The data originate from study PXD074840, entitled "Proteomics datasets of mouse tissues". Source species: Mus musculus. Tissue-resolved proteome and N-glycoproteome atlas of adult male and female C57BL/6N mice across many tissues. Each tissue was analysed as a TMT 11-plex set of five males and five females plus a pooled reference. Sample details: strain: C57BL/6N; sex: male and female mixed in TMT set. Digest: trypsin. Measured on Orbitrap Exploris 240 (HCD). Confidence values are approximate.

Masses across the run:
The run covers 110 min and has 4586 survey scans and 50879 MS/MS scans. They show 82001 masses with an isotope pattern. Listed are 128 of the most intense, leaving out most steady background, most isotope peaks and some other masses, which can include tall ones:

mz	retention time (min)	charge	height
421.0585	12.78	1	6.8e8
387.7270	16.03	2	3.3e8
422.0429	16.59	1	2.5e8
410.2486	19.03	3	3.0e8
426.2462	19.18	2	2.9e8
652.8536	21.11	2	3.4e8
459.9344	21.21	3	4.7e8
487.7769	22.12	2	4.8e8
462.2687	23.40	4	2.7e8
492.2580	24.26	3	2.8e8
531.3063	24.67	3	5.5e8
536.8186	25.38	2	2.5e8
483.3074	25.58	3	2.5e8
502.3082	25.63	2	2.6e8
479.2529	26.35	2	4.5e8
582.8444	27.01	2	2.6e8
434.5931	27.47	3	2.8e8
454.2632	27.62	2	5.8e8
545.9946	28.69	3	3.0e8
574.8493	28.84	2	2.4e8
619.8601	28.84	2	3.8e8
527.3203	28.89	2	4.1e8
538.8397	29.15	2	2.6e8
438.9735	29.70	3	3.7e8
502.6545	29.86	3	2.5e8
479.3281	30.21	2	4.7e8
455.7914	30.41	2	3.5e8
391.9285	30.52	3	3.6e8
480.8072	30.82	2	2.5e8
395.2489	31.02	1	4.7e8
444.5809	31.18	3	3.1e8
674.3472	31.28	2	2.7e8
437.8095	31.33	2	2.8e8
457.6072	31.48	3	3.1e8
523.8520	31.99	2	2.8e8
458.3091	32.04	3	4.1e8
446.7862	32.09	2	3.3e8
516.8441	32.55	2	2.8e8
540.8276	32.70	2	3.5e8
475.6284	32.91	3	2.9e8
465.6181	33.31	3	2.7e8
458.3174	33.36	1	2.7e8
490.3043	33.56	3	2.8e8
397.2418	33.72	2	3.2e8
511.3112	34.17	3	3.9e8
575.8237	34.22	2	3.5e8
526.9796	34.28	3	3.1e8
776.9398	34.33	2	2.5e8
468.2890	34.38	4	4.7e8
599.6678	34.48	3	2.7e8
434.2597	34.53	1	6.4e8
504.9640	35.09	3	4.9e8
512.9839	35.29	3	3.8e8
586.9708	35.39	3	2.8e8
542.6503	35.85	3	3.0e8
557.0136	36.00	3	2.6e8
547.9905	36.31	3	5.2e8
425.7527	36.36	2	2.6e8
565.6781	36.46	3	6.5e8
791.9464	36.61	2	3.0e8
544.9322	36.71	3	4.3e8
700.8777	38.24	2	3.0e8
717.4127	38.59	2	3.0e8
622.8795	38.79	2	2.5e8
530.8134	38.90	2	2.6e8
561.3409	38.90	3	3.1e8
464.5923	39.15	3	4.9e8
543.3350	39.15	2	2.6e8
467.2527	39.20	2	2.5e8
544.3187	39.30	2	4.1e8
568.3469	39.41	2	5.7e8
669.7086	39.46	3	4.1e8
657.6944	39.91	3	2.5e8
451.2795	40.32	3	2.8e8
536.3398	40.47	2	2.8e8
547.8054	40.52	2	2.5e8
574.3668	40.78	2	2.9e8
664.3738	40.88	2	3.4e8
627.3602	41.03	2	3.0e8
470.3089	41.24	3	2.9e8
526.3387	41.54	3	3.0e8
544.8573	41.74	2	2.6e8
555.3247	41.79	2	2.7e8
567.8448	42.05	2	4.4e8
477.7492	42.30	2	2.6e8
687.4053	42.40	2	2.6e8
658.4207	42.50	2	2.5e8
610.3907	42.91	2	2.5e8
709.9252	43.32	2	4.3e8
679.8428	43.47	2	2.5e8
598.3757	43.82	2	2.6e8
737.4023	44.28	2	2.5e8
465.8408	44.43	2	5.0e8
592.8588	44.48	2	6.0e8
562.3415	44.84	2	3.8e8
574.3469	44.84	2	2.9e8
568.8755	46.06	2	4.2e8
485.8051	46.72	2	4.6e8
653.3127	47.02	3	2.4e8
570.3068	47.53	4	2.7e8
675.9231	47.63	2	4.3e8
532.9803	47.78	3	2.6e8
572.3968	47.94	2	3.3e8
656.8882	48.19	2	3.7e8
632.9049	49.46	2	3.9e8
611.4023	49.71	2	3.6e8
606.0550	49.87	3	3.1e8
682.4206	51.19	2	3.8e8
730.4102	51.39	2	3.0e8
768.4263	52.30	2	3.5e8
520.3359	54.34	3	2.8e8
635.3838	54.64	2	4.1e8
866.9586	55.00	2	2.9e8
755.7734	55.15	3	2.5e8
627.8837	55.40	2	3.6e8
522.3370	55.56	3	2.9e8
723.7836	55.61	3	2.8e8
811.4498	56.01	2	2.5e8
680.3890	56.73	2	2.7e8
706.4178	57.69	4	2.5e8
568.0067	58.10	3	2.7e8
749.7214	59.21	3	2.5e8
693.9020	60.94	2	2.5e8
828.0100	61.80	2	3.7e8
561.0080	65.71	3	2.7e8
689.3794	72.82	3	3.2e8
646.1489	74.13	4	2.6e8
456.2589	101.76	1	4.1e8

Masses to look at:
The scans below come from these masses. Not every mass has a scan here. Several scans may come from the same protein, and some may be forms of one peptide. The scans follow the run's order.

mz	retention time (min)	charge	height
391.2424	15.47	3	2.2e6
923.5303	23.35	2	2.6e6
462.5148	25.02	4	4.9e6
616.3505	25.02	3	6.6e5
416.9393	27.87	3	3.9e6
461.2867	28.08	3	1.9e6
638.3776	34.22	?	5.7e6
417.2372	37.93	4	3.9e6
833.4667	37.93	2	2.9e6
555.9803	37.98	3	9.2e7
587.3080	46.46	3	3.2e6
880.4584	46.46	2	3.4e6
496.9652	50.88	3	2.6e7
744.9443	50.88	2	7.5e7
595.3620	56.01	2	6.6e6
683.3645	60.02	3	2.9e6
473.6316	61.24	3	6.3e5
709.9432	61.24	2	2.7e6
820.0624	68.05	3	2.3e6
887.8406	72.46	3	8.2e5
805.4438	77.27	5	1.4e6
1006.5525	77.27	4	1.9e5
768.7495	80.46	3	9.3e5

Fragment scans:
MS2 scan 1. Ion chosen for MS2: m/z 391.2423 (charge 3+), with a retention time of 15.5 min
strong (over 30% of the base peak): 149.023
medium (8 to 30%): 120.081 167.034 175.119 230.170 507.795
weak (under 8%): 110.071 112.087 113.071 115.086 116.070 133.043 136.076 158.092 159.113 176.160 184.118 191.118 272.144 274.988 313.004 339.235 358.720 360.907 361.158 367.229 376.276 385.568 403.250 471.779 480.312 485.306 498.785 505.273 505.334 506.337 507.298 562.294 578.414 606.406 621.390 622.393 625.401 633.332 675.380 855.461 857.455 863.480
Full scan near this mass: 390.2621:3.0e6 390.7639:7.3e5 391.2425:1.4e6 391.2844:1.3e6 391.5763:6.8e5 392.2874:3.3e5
Assigned peaks: no ion series assigned
Best hit: none found

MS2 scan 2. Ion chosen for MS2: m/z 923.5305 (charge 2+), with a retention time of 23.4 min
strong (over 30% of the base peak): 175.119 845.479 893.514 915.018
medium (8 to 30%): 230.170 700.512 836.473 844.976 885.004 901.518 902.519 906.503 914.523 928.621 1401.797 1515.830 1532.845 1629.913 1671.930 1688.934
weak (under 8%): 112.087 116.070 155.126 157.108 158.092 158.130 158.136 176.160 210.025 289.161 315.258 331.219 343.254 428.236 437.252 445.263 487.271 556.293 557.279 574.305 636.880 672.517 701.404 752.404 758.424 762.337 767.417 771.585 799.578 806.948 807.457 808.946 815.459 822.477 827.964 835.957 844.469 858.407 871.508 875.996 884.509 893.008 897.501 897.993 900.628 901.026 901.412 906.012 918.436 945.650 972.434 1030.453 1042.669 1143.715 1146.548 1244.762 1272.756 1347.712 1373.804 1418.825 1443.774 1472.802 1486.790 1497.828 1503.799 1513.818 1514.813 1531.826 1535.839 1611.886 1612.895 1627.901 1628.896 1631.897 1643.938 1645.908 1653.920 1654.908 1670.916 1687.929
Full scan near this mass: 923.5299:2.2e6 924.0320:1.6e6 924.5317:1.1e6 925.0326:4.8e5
Assigned peaks: 175.119 -> y1 +R, 331.219 -> y2 +R, 445.263 -> y3 +N, 574.305 -> y4 +E, 918.436 -> y7 +NTE, 1146.548 -> y9 +VE, 1503.799 -> y10 +K(+229.16), 752.404 -> y10++, 343.254 -> b1 +(+229.16)-I, 700.512 -> b2 +K(+229.16), 799.578 -> b3 +V, 928.621 -> b4 +E, 1042.669 -> b5 +N, 1143.715 -> b6 +T, 1272.756 -> b7 +E, 636.880 -> b7++, 1401.797 -> b8 +E, 701.404 -> b8++, 1515.830 -> b9 +N, 758.424 -> b9++, 1671.930 -> b10 +R, 836.473 -> b10++, 157.108 -> y1-H2O, 158.092 -> y1-NH3, 428.236 -> y3-NH3, 556.293 -> y4-H2O, 557.279 -> y4-NH3, 901.412 -> y7-NH3, 1030.453 -> y8-NH3, 1486.790 -> y10-NH3, 1497.828 -> b9-H2O, 1653.920 -> b10-H2O, 1654.908 -> b10-NH3, 827.964 -> b10-NH3++, 315.258 -> a1, 672.517 -> a2, 771.585 -> a3, 900.628 -> a4, 1244.762 -> a7, 1373.804 -> a8, 1643.938 -> a10, 914.523 -> parent-H2O++, 915.018 -> parent-NH3++, 112.087 -> imm R-NH3, 230.170 -> whole tag
Best hit: (+229.16)-IK(+229.16)VENTEENRR (confident)

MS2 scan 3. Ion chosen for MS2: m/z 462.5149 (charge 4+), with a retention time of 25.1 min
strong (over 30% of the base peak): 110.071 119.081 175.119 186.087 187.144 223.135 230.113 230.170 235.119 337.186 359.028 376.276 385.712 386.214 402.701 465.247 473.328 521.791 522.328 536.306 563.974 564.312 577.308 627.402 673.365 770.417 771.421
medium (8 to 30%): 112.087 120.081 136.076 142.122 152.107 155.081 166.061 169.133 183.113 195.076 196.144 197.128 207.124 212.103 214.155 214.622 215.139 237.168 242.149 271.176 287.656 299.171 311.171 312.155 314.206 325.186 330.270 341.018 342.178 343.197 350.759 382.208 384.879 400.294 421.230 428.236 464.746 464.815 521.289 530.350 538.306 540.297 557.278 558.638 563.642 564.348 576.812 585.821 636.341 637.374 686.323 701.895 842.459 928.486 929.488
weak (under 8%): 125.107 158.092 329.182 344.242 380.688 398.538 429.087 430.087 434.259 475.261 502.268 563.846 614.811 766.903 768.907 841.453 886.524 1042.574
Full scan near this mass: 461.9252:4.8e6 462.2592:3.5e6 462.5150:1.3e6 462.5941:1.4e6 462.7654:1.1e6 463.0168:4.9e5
Compared with scan 2, the neutral mass is about 0.98 Da heavier. Shared peaks include scan 2's y1. Shifted by that mass, divided by the ion's charge: scan 2's b7++ to 637.374, b8++ to 701.895.
Assigned peaks: 175.119 -> y1 +R, 223.135 -> y3++ +NR, 287.656 -> y4++ +E, 235.119 -> y5+++ +E, 402.701 -> y6++ +T, 502.268 -> y10+++, 350.759 -> b2++ +(+229.16)-IK(+229.16), 400.294 -> b3++ +V, 464.815 -> b4++ +E, 522.328 -> b5++ +N(+0.98), 637.374 -> b7++ +TE, 701.895 -> b8++ +E, 158.092 -> y1-NH3, 428.236 -> y3-NH3, 214.622 -> y3-NH3++, 557.278 -> y4-NH3, 686.323 -> y5-NH3, 563.846 -> b6-H2O++, 112.087 -> imm R-NH3, 230.170 -> whole tag, 564.348 -> b6-H2O++ M+1
Best hit: (+229.16)-IK(+229.16)VEN(+0.98)TEENRR (confident)

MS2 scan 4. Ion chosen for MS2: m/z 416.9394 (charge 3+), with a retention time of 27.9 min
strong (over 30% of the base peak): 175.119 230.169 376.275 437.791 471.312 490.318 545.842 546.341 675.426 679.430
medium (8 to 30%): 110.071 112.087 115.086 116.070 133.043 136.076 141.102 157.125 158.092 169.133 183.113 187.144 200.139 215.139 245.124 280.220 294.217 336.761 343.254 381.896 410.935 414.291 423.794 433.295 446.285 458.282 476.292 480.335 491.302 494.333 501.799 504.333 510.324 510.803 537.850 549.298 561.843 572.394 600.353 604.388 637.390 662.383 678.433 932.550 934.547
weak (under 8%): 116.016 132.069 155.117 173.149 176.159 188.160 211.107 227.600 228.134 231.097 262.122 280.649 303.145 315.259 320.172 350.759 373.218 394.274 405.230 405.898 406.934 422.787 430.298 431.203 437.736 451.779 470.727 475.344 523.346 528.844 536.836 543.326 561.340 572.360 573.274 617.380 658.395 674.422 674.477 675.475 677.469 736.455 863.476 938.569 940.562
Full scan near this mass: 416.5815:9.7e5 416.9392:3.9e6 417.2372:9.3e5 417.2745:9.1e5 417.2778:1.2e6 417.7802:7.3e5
Assigned peaks: 175.119 -> y1 +R, 549.298 -> y5, 662.383 -> y6 +I, 294.217 -> b1++ +(+229.16)-K(+229.16), 350.759 -> b2++ +I, 394.274 -> b3++ +S, 437.791 -> b4++ +S, 494.333 -> b5++ +L, 537.850 -> b6++ +S, 158.092 -> y1-NH3, 245.124 -> y2-NH3, 528.844 -> b6-H2O++, 410.935 -> parent-H2O+++, 112.087 -> imm R-NH3, 230.169 -> whole tag
Best hit: (+229.16)-K(+229.16)ISSLSR (probable)

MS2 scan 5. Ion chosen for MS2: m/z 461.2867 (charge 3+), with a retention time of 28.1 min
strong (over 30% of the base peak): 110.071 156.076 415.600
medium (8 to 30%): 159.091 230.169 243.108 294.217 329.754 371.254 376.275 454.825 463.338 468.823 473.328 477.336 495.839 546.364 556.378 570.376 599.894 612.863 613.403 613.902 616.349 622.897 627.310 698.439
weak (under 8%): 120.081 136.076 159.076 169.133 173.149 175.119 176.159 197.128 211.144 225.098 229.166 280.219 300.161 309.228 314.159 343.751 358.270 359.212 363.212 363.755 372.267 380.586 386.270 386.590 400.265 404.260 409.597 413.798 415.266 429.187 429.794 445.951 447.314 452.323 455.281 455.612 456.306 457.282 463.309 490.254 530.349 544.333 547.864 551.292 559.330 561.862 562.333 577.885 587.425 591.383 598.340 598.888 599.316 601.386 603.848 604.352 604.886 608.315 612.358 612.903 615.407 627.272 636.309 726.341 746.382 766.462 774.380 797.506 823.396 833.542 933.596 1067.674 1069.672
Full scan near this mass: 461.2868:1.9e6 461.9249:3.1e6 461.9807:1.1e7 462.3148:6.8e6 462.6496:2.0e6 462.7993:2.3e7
Assigned peaks: 156.076 -> y1 +H, 243.108 -> y2 +S, 429.187 -> y3 +W, 386.270 -> b1 +(+229.16)-R, 372.267 -> b2++ +K(+229.16), 477.336 -> b4++ +PI, 570.376 -> b5++ +W, 225.098 -> y2-H2O, 363.755 -> b2-NH3++, 468.823 -> b4-NH3++, 561.862 -> b5-NH3++, 604.886 -> b6-H2O++, 455.281 -> parent-H2O+++, 455.612 -> parent-NH3+++, 110.071 -> imm H, 159.091 -> imm W, 230.169 -> whole tag
Best hit: (+229.16)-RK(+229.16)PIWSH (probable)
Probably co-isolated: (+229.16)-K(+229.16)VPAGPK(+229.16)/3 at m/z 461.98, with 376.275 -> y1, 473.328 -> y2, 530.349 -> y3, 601.386 -> y4, 698.439 -> y5, 797.506 -> y6

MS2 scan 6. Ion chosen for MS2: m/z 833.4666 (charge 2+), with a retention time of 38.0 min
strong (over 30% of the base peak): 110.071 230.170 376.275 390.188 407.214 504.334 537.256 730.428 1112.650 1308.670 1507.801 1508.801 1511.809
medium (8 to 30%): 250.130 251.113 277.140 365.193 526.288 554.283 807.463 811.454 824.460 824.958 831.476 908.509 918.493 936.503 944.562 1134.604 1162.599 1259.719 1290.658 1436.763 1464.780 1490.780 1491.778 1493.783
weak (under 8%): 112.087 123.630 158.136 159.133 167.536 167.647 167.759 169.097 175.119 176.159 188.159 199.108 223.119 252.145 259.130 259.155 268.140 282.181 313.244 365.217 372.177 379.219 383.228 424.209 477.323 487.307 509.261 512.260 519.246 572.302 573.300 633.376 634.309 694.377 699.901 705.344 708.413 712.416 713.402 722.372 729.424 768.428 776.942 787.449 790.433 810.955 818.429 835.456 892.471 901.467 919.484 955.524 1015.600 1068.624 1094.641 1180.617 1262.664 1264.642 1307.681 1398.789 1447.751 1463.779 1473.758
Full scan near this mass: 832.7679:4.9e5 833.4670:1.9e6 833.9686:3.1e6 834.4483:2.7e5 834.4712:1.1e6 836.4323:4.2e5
Assigned peaks: 376.275 -> y1 +K(+229.16), 504.334 -> y2 +Q, 633.376 -> y3 +E, 730.428 -> y4 +P, 831.476 -> y5 +T, 944.562 -> y6 +L, 1015.600 -> y7 +A, 1112.650 -> y8 +P, 1259.719 -> y9 +F, 708.413 -> y10++ +R, 776.942 -> y11++ +H, 251.113 -> b2 +(+42.01)-AH, 407.214 -> b3 +R, 554.283 -> b4 +F, 722.372 -> b6 +PA, 835.456 -> b7 +L, 936.503 -> b8 +T, 1162.599 -> b10 +PE, 1290.658 -> b11 +Q, 487.307 -> y2-NH3, 712.416 -> y4-H2O, 713.402 -> y4-NH3, 1094.641 -> y8-H2O, 1398.789 -> y10-NH3, 699.901 -> y10-NH3++, 768.428 -> y11-NH3++, 390.188 -> b3-NH3, 537.256 -> b4-NH3, 634.309 -> b5-NH3, 705.344 -> b6-NH3, 818.429 -> b7-NH3, 918.493 -> b8-H2O, 919.484 -> b8-NH3, 223.119 -> a2, 379.219 -> a3, 526.288 -> a4, 694.377 -> a6, 807.463 -> a7, 908.509 -> a8, 1134.604 -> a10, 1262.664 -> a11, 824.460 -> parent-H2O++, 824.958 -> parent-NH3++, 169.097 -> int. PA, 199.108 -> int. TP, 282.181 -> int. PAL, 383.228 -> int. PALT, 110.071 -> imm H, 112.087 -> imm R-NH3, 230.170 -> whole tag
Best hit: (+42.01)-AHRFPALTPEQK(+229.16) (confident)

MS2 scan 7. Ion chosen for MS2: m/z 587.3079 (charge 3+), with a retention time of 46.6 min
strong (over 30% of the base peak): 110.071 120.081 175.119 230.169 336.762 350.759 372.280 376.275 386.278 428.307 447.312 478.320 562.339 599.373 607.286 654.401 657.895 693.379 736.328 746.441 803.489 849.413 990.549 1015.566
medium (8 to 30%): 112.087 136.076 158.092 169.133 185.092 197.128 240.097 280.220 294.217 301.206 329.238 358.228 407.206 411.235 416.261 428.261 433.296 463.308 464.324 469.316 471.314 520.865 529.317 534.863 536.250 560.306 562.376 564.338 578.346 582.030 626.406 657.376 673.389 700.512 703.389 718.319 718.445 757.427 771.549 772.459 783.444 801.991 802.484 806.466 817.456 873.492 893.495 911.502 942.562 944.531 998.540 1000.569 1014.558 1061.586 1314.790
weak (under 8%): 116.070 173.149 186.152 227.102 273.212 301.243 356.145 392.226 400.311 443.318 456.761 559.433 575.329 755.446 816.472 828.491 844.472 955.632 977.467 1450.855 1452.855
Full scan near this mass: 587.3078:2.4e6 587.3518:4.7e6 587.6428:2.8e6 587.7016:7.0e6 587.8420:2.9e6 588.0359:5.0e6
Assigned peaks: 175.119 -> y1 +R, 407.206 -> y3 +TM, 536.250 -> y4 +E, 607.286 -> y5 +A, 736.328 -> y6 +E, 849.413 -> y7 +L, 977.467 -> y8 +Q, 329.238 -> b1 +(+229.16)-V, 428.307 -> b2 +V, 654.401 -> b4 +PE, 783.444 -> b5 +E, 911.502 -> b6 +Q, 158.092 -> y1-NH3, 718.319 -> y6-H2O, 893.495 -> b6-H2O, 301.243 -> a1, 400.311 -> a2, 626.406 -> a4, 755.446 -> a5, 356.145 -> int. PEE, 112.087 -> imm R-NH3, 230.169 -> whole tag
Best hit: (+229.16)-VVPEEQLEAETMR (confident)
Probably co-isolated: (+229.16)-K(+229.16)LAPSLMDAK(+229.16)/3 at m/z 587.70, with 376.275 -> y1, 447.312 -> y2, 562.339 -> y3, 693.379 -> y4, 700.512 -> b2, 771.549 -> b3, 806.466 -> y5, 955.632 -> b5, 990.549 -> y7, 1061.586 -> y8, 1314.790 -> b8

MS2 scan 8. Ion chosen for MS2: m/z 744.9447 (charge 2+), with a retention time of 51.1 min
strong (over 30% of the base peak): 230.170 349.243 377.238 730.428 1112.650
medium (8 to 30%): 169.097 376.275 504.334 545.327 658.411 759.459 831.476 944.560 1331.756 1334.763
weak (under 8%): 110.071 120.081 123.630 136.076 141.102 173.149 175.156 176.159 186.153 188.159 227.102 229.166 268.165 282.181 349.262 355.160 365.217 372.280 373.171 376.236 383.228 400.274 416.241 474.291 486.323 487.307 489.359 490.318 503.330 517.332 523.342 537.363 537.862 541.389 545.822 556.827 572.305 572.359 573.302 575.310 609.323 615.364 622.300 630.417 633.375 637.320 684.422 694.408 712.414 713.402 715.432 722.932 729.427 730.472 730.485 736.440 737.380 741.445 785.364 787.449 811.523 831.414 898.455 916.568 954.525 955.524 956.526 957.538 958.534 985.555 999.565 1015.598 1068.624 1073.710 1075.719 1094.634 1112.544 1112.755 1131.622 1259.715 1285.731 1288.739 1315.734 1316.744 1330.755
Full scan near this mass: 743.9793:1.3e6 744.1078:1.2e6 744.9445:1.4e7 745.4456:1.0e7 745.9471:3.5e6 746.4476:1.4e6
Against scan 6, this peptide measures about 177.04 Da lighter. The peaks in common include that scan's y1, y2, y3, y4, y5, y6, y7 and y8. Moved by the same mass: that scan's b4 to 377.238 (b1 here), b6 to 545.327 (b3 here), b7 to 658.411 (b4 here), b8 to 759.459 (b5 here), b10 to 985.555 (b7 here).
Assigned peaks: 376.275 -> y1 +K(+229.16), 504.334 -> y2 +Q, 633.375 -> y3 +E, 730.428 -> y4 +P, 831.476 -> y5 +T, 416.241 -> y5++, 944.560 -> y6 +L, 1015.598 -> y7 +A, 1112.650 -> y8 +P, 556.827 -> y8++, 377.238 -> b1 +(+229.16)-F, 474.291 -> b2 +P, 545.327 -> b3 +A, 658.411 -> b4 +L, 759.459 -> b5 +T, 985.555 -> b7 +PE, 486.323 -> y2-H2O, 487.307 -> y2-NH3, 615.364 -> y3-H2O, 712.414 -> y4-H2O, 713.402 -> y4-NH3, 1094.634 -> y8-H2O, 741.445 -> b5-H2O, 349.243 -> a1, 517.332 -> a3, 630.417 -> a4, 141.102 -> int. PA-CO, 169.097 -> int. PA, 227.102 -> int. PE, 282.181 -> int. PAL, 355.160 -> int. PEQ, 383.228 -> int. PALT, 609.323 -> int. PALTPE, 120.081 -> imm F, 230.170 -> whole tag
Best hit: (+229.16)-FPALTPEQK(+229.16) (confident)

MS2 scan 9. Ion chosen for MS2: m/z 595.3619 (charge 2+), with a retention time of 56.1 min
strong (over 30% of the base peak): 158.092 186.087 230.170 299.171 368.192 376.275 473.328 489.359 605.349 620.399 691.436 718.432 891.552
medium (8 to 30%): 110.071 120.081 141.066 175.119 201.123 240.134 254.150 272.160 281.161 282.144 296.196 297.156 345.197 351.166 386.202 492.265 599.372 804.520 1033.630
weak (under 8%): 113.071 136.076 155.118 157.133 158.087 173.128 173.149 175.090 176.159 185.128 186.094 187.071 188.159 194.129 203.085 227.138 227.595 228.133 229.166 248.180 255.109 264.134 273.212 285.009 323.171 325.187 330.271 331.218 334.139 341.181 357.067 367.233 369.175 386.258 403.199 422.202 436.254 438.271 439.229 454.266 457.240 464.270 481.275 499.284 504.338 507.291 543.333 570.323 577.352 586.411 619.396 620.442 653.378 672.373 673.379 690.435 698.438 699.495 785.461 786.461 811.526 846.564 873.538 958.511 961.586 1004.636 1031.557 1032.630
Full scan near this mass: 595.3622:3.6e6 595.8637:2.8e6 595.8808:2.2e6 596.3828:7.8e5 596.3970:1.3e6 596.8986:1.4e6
Assigned peaks: 376.275 -> y1 +K(+229.16), 489.359 -> y2 +L, 620.399 -> y3 +M, 691.436 -> y4 +A, 804.520 -> y5 +L, 891.552 -> y6 +S, 1004.636 -> y7 +L, 186.087 -> b2 +NA, 299.171 -> b3 +L, 386.202 -> b4 +S, 499.284 -> b5 +L, 570.323 -> b6 +A, 873.538 -> y6-H2O, 281.161 -> b3-H2O, 282.144 -> b3-NH3, 368.192 -> b4-H2O, 369.175 -> b4-NH3, 481.275 -> b5-H2O, 158.092 -> a2, 157.133 -> int. AL-CO, 173.128 -> int. LS-CO, 175.090 -> int. AM-CO, 185.128 -> int. AL, 201.123 -> int. LS, 203.085 -> int. AM, 254.150 -> int. ALS-H2O, 272.160 -> int. ALS, 403.199 -> int. SLAM, 230.170 -> whole tag
Best hit: NALSLAMLK(+229.16) (confident)

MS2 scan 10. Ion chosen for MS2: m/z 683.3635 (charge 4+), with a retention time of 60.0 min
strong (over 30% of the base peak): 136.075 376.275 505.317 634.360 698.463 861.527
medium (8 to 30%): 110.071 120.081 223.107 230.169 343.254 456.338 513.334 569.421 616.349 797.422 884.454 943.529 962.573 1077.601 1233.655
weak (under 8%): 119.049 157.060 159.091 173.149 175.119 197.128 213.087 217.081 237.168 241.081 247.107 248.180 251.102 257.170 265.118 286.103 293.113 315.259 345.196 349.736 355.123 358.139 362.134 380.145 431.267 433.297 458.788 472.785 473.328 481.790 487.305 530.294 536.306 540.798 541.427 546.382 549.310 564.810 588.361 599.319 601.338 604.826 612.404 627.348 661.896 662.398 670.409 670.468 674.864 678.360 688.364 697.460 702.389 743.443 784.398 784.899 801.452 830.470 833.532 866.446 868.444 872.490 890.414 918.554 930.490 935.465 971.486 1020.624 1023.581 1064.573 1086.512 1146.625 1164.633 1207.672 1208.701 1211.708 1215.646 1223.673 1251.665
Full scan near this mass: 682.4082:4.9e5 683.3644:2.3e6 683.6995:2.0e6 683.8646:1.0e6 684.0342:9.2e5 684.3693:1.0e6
Assigned peaks: 376.275 -> y1 +K(+229.16), 513.334 -> y2 +H, 257.170 -> y2++, 612.404 -> y3 +V, 743.443 -> y4 +M, 830.470 -> y5 +S, 1064.573 -> y7 +SF, 688.364 -> y10++ +PDV, 601.338 -> b3 +(+229.16)-ELE, 702.389 -> b4 +T, 801.452 -> b5 +V, 872.490 -> b6 +A, 943.529 -> b7 +A, 540.798 -> b8++ +H, 604.826 -> b9++ +Q, 678.360 -> b10++ +F, 784.398 -> b12++ +PD, 1146.625 -> y8-NH3, 868.444 -> b14-H2O++, 110.071 -> imm H, 120.081 -> imm F, 230.169 -> whole tag, 784.899 -> b12++ M+1
Best hit: (+229.16)-ELETVAAHQFPDVSFSMVHK(+229.16) (confident)
Probably co-isolated: (+229.16)-LLLEYTDSSYEEK(+229.16)/3 at m/z 683.37, with 456.338 -> b2, 505.317 -> y2, 569.421 -> b3, 634.360 -> y3, 698.463 -> b4, 797.422 -> y4, 861.527 -> b5, 884.454 -> y5, 962.573 -> b6, 971.486 -> y6, 1077.601 -> b7, 1086.512 -> y7, 1164.633 -> b8, 1251.665 -> b9

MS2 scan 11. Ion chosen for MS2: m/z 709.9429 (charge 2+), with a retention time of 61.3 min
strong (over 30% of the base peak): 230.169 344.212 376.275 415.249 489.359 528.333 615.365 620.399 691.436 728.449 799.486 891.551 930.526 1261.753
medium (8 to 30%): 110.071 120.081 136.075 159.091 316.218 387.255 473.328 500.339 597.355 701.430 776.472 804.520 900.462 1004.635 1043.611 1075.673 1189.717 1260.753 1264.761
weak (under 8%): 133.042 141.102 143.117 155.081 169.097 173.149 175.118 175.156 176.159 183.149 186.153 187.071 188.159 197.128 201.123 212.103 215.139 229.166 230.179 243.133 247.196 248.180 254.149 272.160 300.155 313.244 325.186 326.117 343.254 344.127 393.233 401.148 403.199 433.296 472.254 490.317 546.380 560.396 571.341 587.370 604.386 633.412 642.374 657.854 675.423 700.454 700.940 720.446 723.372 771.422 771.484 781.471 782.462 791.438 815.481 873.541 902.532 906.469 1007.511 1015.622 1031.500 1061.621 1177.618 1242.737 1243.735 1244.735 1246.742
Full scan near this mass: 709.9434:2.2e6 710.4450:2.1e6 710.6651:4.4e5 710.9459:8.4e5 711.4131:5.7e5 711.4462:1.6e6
Compared with scan 9, this peptide measures about 229.16 Da heavier. Shared peaks include scan 9's y1, y2, y3, y4, y5, y6 and y7. Moved by the same mass: scan 9's b2 to 415.249, b3 to 528.333, b4 to 615.365, b5 to 728.449, b6 to 799.486.
Assigned peaks: 376.275 -> y1 +K(+229.16), 489.359 -> y2 +L, 620.399 -> y3 +M, 691.436 -> y4 +A, 804.520 -> y5 +L, 891.551 -> y6 +S, 1004.635 -> y7 +L, 1075.673 -> y8 +A, 344.212 -> b1 +(+229.16)-N, 415.249 -> b2 +A, 528.333 -> b3 +L, 615.365 -> b4 +S, 728.449 -> b5 +L, 799.486 -> b6 +A, 930.526 -> b7 +M, 1043.611 -> b8 +L, 873.541 -> y6-H2O, 597.355 -> b4-H2O, 781.471 -> b6-H2O, 782.462 -> b6-NH3, 316.218 -> a1, 387.255 -> a2, 500.339 -> a3, 587.370 -> a4, 700.454 -> a5, 902.532 -> a7, 1015.622 -> a8, 700.940 -> parent-H2O++, 701.430 -> parent-NH3++, 201.123 -> int. LS, 254.149 -> int. ALS-H2O, 272.160 -> int. ALS, 403.199 -> int. SLAM, 230.169 -> whole tag
Best hit: (+229.16)-NALSLAMLK(+229.16) (confident)

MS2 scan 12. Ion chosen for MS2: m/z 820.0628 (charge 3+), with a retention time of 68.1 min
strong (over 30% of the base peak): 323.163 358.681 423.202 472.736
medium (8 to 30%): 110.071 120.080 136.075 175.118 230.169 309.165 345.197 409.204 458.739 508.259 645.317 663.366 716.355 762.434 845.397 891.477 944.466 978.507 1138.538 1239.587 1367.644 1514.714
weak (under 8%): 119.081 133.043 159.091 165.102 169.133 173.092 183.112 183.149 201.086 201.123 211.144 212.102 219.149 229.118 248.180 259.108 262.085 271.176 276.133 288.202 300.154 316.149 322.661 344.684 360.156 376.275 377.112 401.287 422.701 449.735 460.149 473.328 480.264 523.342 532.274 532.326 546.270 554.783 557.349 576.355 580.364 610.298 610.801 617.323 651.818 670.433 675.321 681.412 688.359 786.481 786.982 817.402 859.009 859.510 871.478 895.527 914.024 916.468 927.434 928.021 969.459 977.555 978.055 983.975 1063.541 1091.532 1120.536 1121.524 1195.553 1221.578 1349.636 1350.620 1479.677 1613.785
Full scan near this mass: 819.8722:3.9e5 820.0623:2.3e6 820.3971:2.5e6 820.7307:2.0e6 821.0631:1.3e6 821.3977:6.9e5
Assigned peaks: 175.118 -> y1 +R, 288.202 -> y2 +I, 401.287 -> y3 +L, 532.326 -> y4 +M, 663.366 -> y5 +M, 762.434 -> y6 +V, 891.477 -> y7 +E, 978.507 -> y8 +S, 1138.538 -> y9 +C(+57.02), 1239.587 -> y10 +T, 1367.644 -> y11 +Q, 1514.714 -> y12 +F, 1613.785 -> y13 +V, 345.197 -> b1 +(+229.16)-D, 508.259 -> b2 +Y, 645.317 -> b3 +H, 323.163 -> b3++, 716.355 -> b4 +A, 358.681 -> b4++, 845.397 -> b5 +E, 423.202 -> b5++, 944.466 -> b6 +V, 472.736 -> b6++, 1091.532 -> b7 +F, 546.270 -> b7++, 610.298 -> b8++ +Q, 271.176 -> y2-NH3, 1120.536 -> y9-H2O, 1221.578 -> y10-H2O, 1349.636 -> y11-H2O, 1350.620 -> y11-NH3, 675.321 -> y11-H2O++, 651.818 -> b9-H2O++, 480.264 -> a2, 617.323 -> a3, 688.359 -> a4, 817.402 -> a5, 916.468 -> a6, 1063.541 -> a7, 173.092 -> int. AE-CO, 201.086 -> int. AE, 201.123 -> int. EV-CO, 229.118 -> int. EV, 262.085 -> int. TC(+57.02), 276.133 -> int. FQ, 300.154 -> int. AEV, 316.149 -> int. SEV, 360.156 -> int. EVM, 377.112 -> int. C(+57.02)SE, 110.071 -> imm H, 120.080 -> imm F, 133.043 -> imm C(cam), 136.075 -> imm Y, 230.169 -> whole tag, 610.801 -> b8++ M+1
Best hit: (+229.16)-DYHAEVFQTC(+57.02)SEVMMLIR (confident)

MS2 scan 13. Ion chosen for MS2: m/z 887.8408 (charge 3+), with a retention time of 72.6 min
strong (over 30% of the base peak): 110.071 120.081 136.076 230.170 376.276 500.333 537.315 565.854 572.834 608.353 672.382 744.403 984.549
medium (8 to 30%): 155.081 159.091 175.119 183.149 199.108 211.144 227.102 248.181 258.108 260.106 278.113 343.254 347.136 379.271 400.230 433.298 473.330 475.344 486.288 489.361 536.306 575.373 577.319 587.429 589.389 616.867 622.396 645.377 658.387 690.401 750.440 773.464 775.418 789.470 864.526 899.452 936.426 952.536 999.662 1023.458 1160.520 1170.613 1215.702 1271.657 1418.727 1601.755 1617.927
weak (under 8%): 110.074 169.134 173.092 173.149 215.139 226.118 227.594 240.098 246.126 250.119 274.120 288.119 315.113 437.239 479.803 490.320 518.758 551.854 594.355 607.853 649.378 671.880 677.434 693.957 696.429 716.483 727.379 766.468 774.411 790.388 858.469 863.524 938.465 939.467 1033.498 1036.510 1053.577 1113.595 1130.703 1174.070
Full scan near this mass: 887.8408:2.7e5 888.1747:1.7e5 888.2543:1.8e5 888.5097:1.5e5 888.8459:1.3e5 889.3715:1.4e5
Assigned peaks: 175.119 -> y1 +R, 774.411 -> y7, 984.549 -> y9 +PI, 1113.595 -> y10 +E, 1170.613 -> y11 +G, 1271.657 -> y12 +T, 1418.727 -> y13 +F, 587.429 -> b1 +(+229.16)-K(+229.16), 379.271 -> b3++ +VA, 999.662 -> b5 +LE, 500.333 -> b5++, 1130.703 -> b6 +M, 565.854 -> b6++, 622.396 -> b7++ +L, 288.119 -> int. TGE, 120.081 -> imm F, 230.170 -> whole tag
Best hit: (+229.16)-K(+229.16)VALEMLFTGEPISAQEALR (confident)

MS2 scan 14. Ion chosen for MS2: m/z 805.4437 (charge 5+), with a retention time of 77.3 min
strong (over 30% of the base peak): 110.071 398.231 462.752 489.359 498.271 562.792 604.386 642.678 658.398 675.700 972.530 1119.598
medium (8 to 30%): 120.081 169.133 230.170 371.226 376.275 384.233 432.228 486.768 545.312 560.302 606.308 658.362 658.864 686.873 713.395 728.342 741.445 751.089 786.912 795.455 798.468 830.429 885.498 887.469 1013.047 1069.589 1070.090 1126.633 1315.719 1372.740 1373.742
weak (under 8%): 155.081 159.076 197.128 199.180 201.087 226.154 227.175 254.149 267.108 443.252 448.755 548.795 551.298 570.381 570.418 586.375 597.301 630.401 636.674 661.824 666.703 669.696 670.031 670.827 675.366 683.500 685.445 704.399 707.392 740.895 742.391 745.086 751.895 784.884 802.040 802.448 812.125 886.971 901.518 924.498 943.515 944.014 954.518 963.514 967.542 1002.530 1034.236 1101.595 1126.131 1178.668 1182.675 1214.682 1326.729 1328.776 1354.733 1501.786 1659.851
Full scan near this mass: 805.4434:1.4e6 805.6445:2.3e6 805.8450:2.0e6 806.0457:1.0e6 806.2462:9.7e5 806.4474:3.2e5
Assigned peaks: 376.275 -> y1 +K(+229.16), 489.359 -> y2 +L, 604.386 -> y3 +D, 741.445 -> y4 +H, 371.226 -> y4++, 798.468 -> y5 +G, 885.498 -> y6 +S, 443.252 -> y6++, 972.530 -> y7 +S, 486.768 -> y7++, 1119.598 -> y8 +F, 560.302 -> y8++, 1315.719 -> y10 +PV, 658.362 -> y10++, 1372.740 -> y11 +G, 686.873 -> y11++, 1501.786 -> y12 +E, 786.912 -> y13++ +A, 1659.851 -> y14 +S, 830.429 -> y14++, 886.971 -> y15++ +I, 943.515 -> y16++ +I, 432.228 -> b2 +(+229.16)-SD, 545.312 -> b3 +I, 658.398 -> b4 +L, 795.455 -> b5 +H, 398.231 -> b5++, 924.498 -> b6 +E, 462.752 -> b6++, 498.271 -> b7++ +A, 562.792 -> b8++ +E, 606.308 -> b9++ +S, 670.827 -> b10++ +E, 728.342 -> b11++ +D, 784.884 -> b12++ +L, 963.514 -> b13++ +K(+229.16), 642.678 -> b13+++, 1013.047 -> b14++ +V, 675.700 -> b14+++, 1069.589 -> b15++ +I, 713.395 -> b15+++, 1126.131 -> b16++ +I, 751.089 -> b16+++, 1182.675 -> b17++ +I, 1354.733 -> b21++, 586.375 -> y3-H2O, 954.518 -> y7-H2O, 1101.595 -> y8-H2O, 551.298 -> y8-H2O++, 742.391 -> y12-H2O++, 597.301 -> b9-H2O++, 661.824 -> b10-H2O++, 630.401 -> a4, 802.040 -> parent-NH3^5, 155.081 -> int. GP, 159.076 -> int. SA, 169.133 -> int. PV-CO, 197.128 -> int. PV, 199.180 -> int. IL-CO, 201.087 -> int. EA, 227.175 -> int. IL, 254.149 -> int. GPV, 267.108 -> int. HE, 570.418 -> int. LK(+229.16)V, 683.500 -> int. LK(+229.16)VI, 685.445 -> int. DLK(+229.16)V, 110.071 -> imm H, 120.081 -> imm F, 230.170 -> whole tag, 887.469 -> y15++ M+1, 944.014 -> y16++ M+1, 1070.090 -> b15++ M+1, 1126.633 -> b16++ M+1, 1373.742 -> y11 M+1
Best hit: (+229.16)-SDILHEAESEDLK(+229.16)VIIISAEGPVFSSGHDLK(+229.16) (confident)

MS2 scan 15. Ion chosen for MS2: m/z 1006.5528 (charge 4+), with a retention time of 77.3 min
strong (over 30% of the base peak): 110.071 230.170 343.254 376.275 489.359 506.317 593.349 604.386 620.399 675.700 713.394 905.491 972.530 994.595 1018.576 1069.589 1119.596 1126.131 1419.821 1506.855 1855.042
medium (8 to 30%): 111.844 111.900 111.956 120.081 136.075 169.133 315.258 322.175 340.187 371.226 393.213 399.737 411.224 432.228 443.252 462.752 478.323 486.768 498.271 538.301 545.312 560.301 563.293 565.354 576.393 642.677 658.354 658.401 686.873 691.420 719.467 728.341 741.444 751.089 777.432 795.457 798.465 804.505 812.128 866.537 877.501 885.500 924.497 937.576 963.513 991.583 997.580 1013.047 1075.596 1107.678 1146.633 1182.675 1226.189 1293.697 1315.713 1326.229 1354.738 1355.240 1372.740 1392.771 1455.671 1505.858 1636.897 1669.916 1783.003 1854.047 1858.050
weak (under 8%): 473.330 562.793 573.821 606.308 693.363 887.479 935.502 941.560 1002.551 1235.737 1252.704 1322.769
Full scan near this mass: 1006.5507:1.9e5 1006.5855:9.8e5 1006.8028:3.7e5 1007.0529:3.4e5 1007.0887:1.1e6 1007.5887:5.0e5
The same neutral mass as scan 14, in a different charge state and at about the same time. The peaks in common include that scan's y6++, y7, y7++, y8, y8++, y10, y11 and y11++.
Assigned peaks: 376.275 -> y1 +K(+229.16), 489.359 -> y2 +L, 604.386 -> y3 +D, 741.444 -> y4 +H, 371.226 -> y4++, 798.465 -> y5 +G, 399.737 -> y5++, 885.500 -> y6 +S, 443.252 -> y6++, 972.530 -> y7 +S, 486.768 -> y7++, 1119.596 -> y8 +F, 560.301 -> y8++, 1315.713 -> y10 +PV, 1372.740 -> y11 +G, 686.873 -> y11++, 432.228 -> b2 +(+229.16)-SD, 545.312 -> b3 +I, 658.401 -> b4 +L, 795.457 -> b5 +H, 924.497 -> b6 +E, 462.752 -> b6++, 498.271 -> b7++ +A, 562.793 -> b8++ +E, 606.308 -> b9++ +S, 1455.671 -> b11 +ED, 728.341 -> b11++, 963.513 -> b13++ +LK(+229.16), 642.677 -> b13+++, 1013.047 -> b14++ +V, 675.700 -> b14+++, 1069.589 -> b15++ +I, 713.394 -> b15+++, 1126.131 -> b16++ +I, 751.089 -> b16+++, 1182.675 -> b17++ +I, 1226.189 -> b18++ +S, 1326.229 -> b20++ +AE, 1354.738 -> b21++ +G, 1252.704 -> b19-H2O++, 110.071 -> imm H, 120.081 -> imm F, 230.170 -> whole tag, 563.293 -> b8++ M+1, 1355.240 -> b21++ M+1
Best hit: (+229.16)-SDILHEAESEDLK(+229.16)VIIISAEGPVFSSGHDLK(+229.16) (confident)
Probably co-isolated: (+229.16)-LYSPSQIGAFVLMK(+229.16)/2 at m/z 1006.59, with 506.317 -> b2, 593.349 -> b3, 620.399 -> y3, 719.467 -> y4, 777.432 -> b5, 866.537 -> y5, 905.491 -> b6, 937.576 -> y6, 994.595 -> y7, 1018.576 -> b7, 1075.596 -> b8, 1107.678 -> y8, 1146.633 -> b9, 1235.737 -> y9, 1293.697 -> b10, 1322.769 -> y10, 1392.771 -> b11, 1419.821 -> y11, 1505.858 -> b12, 1506.855 -> y12, 1636.897 -> b13, 1669.916 -> y13

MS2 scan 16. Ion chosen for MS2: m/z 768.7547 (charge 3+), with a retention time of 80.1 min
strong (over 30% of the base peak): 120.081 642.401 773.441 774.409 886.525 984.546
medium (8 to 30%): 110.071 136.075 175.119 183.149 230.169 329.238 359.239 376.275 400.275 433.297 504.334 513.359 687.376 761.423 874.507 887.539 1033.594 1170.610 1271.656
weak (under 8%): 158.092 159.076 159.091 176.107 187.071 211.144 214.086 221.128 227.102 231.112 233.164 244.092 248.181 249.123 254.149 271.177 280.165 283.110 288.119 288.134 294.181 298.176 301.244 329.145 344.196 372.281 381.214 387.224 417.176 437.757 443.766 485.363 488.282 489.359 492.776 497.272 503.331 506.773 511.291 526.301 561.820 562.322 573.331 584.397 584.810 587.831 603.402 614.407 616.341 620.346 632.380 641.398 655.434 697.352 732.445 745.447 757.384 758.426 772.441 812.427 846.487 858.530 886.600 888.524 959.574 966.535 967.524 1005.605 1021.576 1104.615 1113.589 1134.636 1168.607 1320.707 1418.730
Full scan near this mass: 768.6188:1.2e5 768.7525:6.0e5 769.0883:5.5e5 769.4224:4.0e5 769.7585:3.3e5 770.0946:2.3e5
Relative to scan 13, this peptide measures about 357.26 Da lighter. Shared peaks include scan 13's y1, y7, y9, y10, y11, y12 and y13. Moved by the same mass: scan 13's b5 to 642.401 (b4 here), b6 to 773.441 (b5 here).
Assigned peaks: 175.119 -> y1 +R, 359.239 -> y3 +AL, 488.282 -> y4 +E, 616.341 -> y5 +Q, 687.376 -> y6 +A, 344.196 -> y6++, 774.409 -> y7 +S, 984.546 -> y9 +PI, 492.776 -> y9++, 1113.589 -> y10 +E, 1170.610 -> y11 +G, 1271.656 -> y12 +T, 1418.730 -> y13 +F, 329.238 -> b1 +(+229.16)-V, 400.275 -> b2 +A, 513.359 -> b3 +L, 642.401 -> b4 +E, 773.441 -> b5 +M, 886.525 -> b6 +L, 1033.594 -> b7 +F, 1134.636 -> b8 +T, 1320.707 -> b10 +GE, 158.092 -> y1-NH3, 271.177 -> y2-NH3, 757.384 -> y7-NH3, 966.535 -> y9-H2O, 967.524 -> y9-NH3, 301.244 -> a1, 372.281 -> a2, 485.363 -> a3, 614.407 -> a4, 745.447 -> a5, 858.530 -> a6, 1005.605 -> a7, 159.076 -> int. TG, 183.149 -> int. PI-CO, 187.071 -> int. GE, 211.144 -> int. PI, 221.128 -> int. FT-CO, 227.102 -> int. EP, 231.112 -> int. FT-H2O, 249.123 -> int. FT, 280.165 -> int. PIS-H2O, 288.119 -> int. TGE, 298.176 -> int. PIS, 329.145 -> int. AQE, 497.272 -> int. PISAQ, 120.081 -> imm F, 230.169 -> whole tag
Best hit: (+229.16)-VALEMLFTGEPISAQEALR (confident)

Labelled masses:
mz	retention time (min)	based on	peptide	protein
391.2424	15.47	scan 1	unassigned	-
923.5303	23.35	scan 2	(+229.16)-IK(+229.16)VENTEENRR	Aldob
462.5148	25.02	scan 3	(+229.16)-IK(+229.16)VEN(+0.98)TEENRR	Aldob
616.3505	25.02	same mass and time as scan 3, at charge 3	(+229.16)-IK(+229.16)VEN(+0.98)TEENRR	Aldob
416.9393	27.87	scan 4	(+229.16)-K(+229.16)ISSLSR	Echdc3
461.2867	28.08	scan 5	(+229.16)-RK(+229.16)PIWSH	Echdc3
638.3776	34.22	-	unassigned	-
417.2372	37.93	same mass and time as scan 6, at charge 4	(+42.01)-AHRFPALTPEQK(+229.16)	Aldob
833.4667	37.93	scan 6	(+42.01)-AHRFPALTPEQK(+229.16)	Aldob
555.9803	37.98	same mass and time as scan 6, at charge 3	(+42.01)-AHRFPALTPEQK(+229.16)	Aldob
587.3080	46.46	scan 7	(+229.16)-VVPEEQLEAETMR	Echdc3
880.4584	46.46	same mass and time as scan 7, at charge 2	(+229.16)-VVPEEQLEAETMR	Echdc3
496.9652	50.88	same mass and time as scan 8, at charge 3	(+229.16)-FPALTPEQK(+229.16)	Aldob
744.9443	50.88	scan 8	(+229.16)-FPALTPEQK(+229.16)	Aldob
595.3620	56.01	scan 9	NALSLAMLK(+229.16)	Echdc3
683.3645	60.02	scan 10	(+229.16)-ELETVAAHQFPDVSFSMVHK(+229.16)	Ncln
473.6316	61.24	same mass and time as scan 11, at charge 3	(+229.16)-NALSLAMLK(+229.16)	Echdc3
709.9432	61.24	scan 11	(+229.16)-NALSLAMLK(+229.16)	Echdc3
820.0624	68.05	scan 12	(+229.16)-DYHAEVFQTC(+57.02)SEVMMLIR	Echdc3
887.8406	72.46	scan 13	(+229.16)-K(+229.16)VALEMLFTGEPISAQEALR	Echdc3
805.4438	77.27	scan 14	(+229.16)-SDILHEAESEDLK(+229.16)VIIISAEGPVFSSGHDLK(+229.16)	Echdc3
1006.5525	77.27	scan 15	(+229.16)-SDILHEAESEDLK(+229.16)VIIISAEGPVFSSGHDLK(+229.16)	Echdc3
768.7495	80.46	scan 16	(+229.16)-VALEMLFTGEPISAQEALR	Echdc3

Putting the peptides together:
- Scans 2, 3, 6 and 8: 3 peptides of Fructose-bisphosphate aldolase B (Aldob, Q91Y97). These scans cover residues 2-13 and 47-57 of its 364 residues.
- Scans 4, 5, 7, 9, 11, 12, 13, 14, 15 and 16: 8 peptides of Enoyl-CoA hydratase domain-containing protein 3, mitochondrial (Echdc3, Q9D7J9). These scans cover residues 68-76, 80-110, 119-136, 197-216, 223-235, 239-245 and 294-300 of its 300 residues.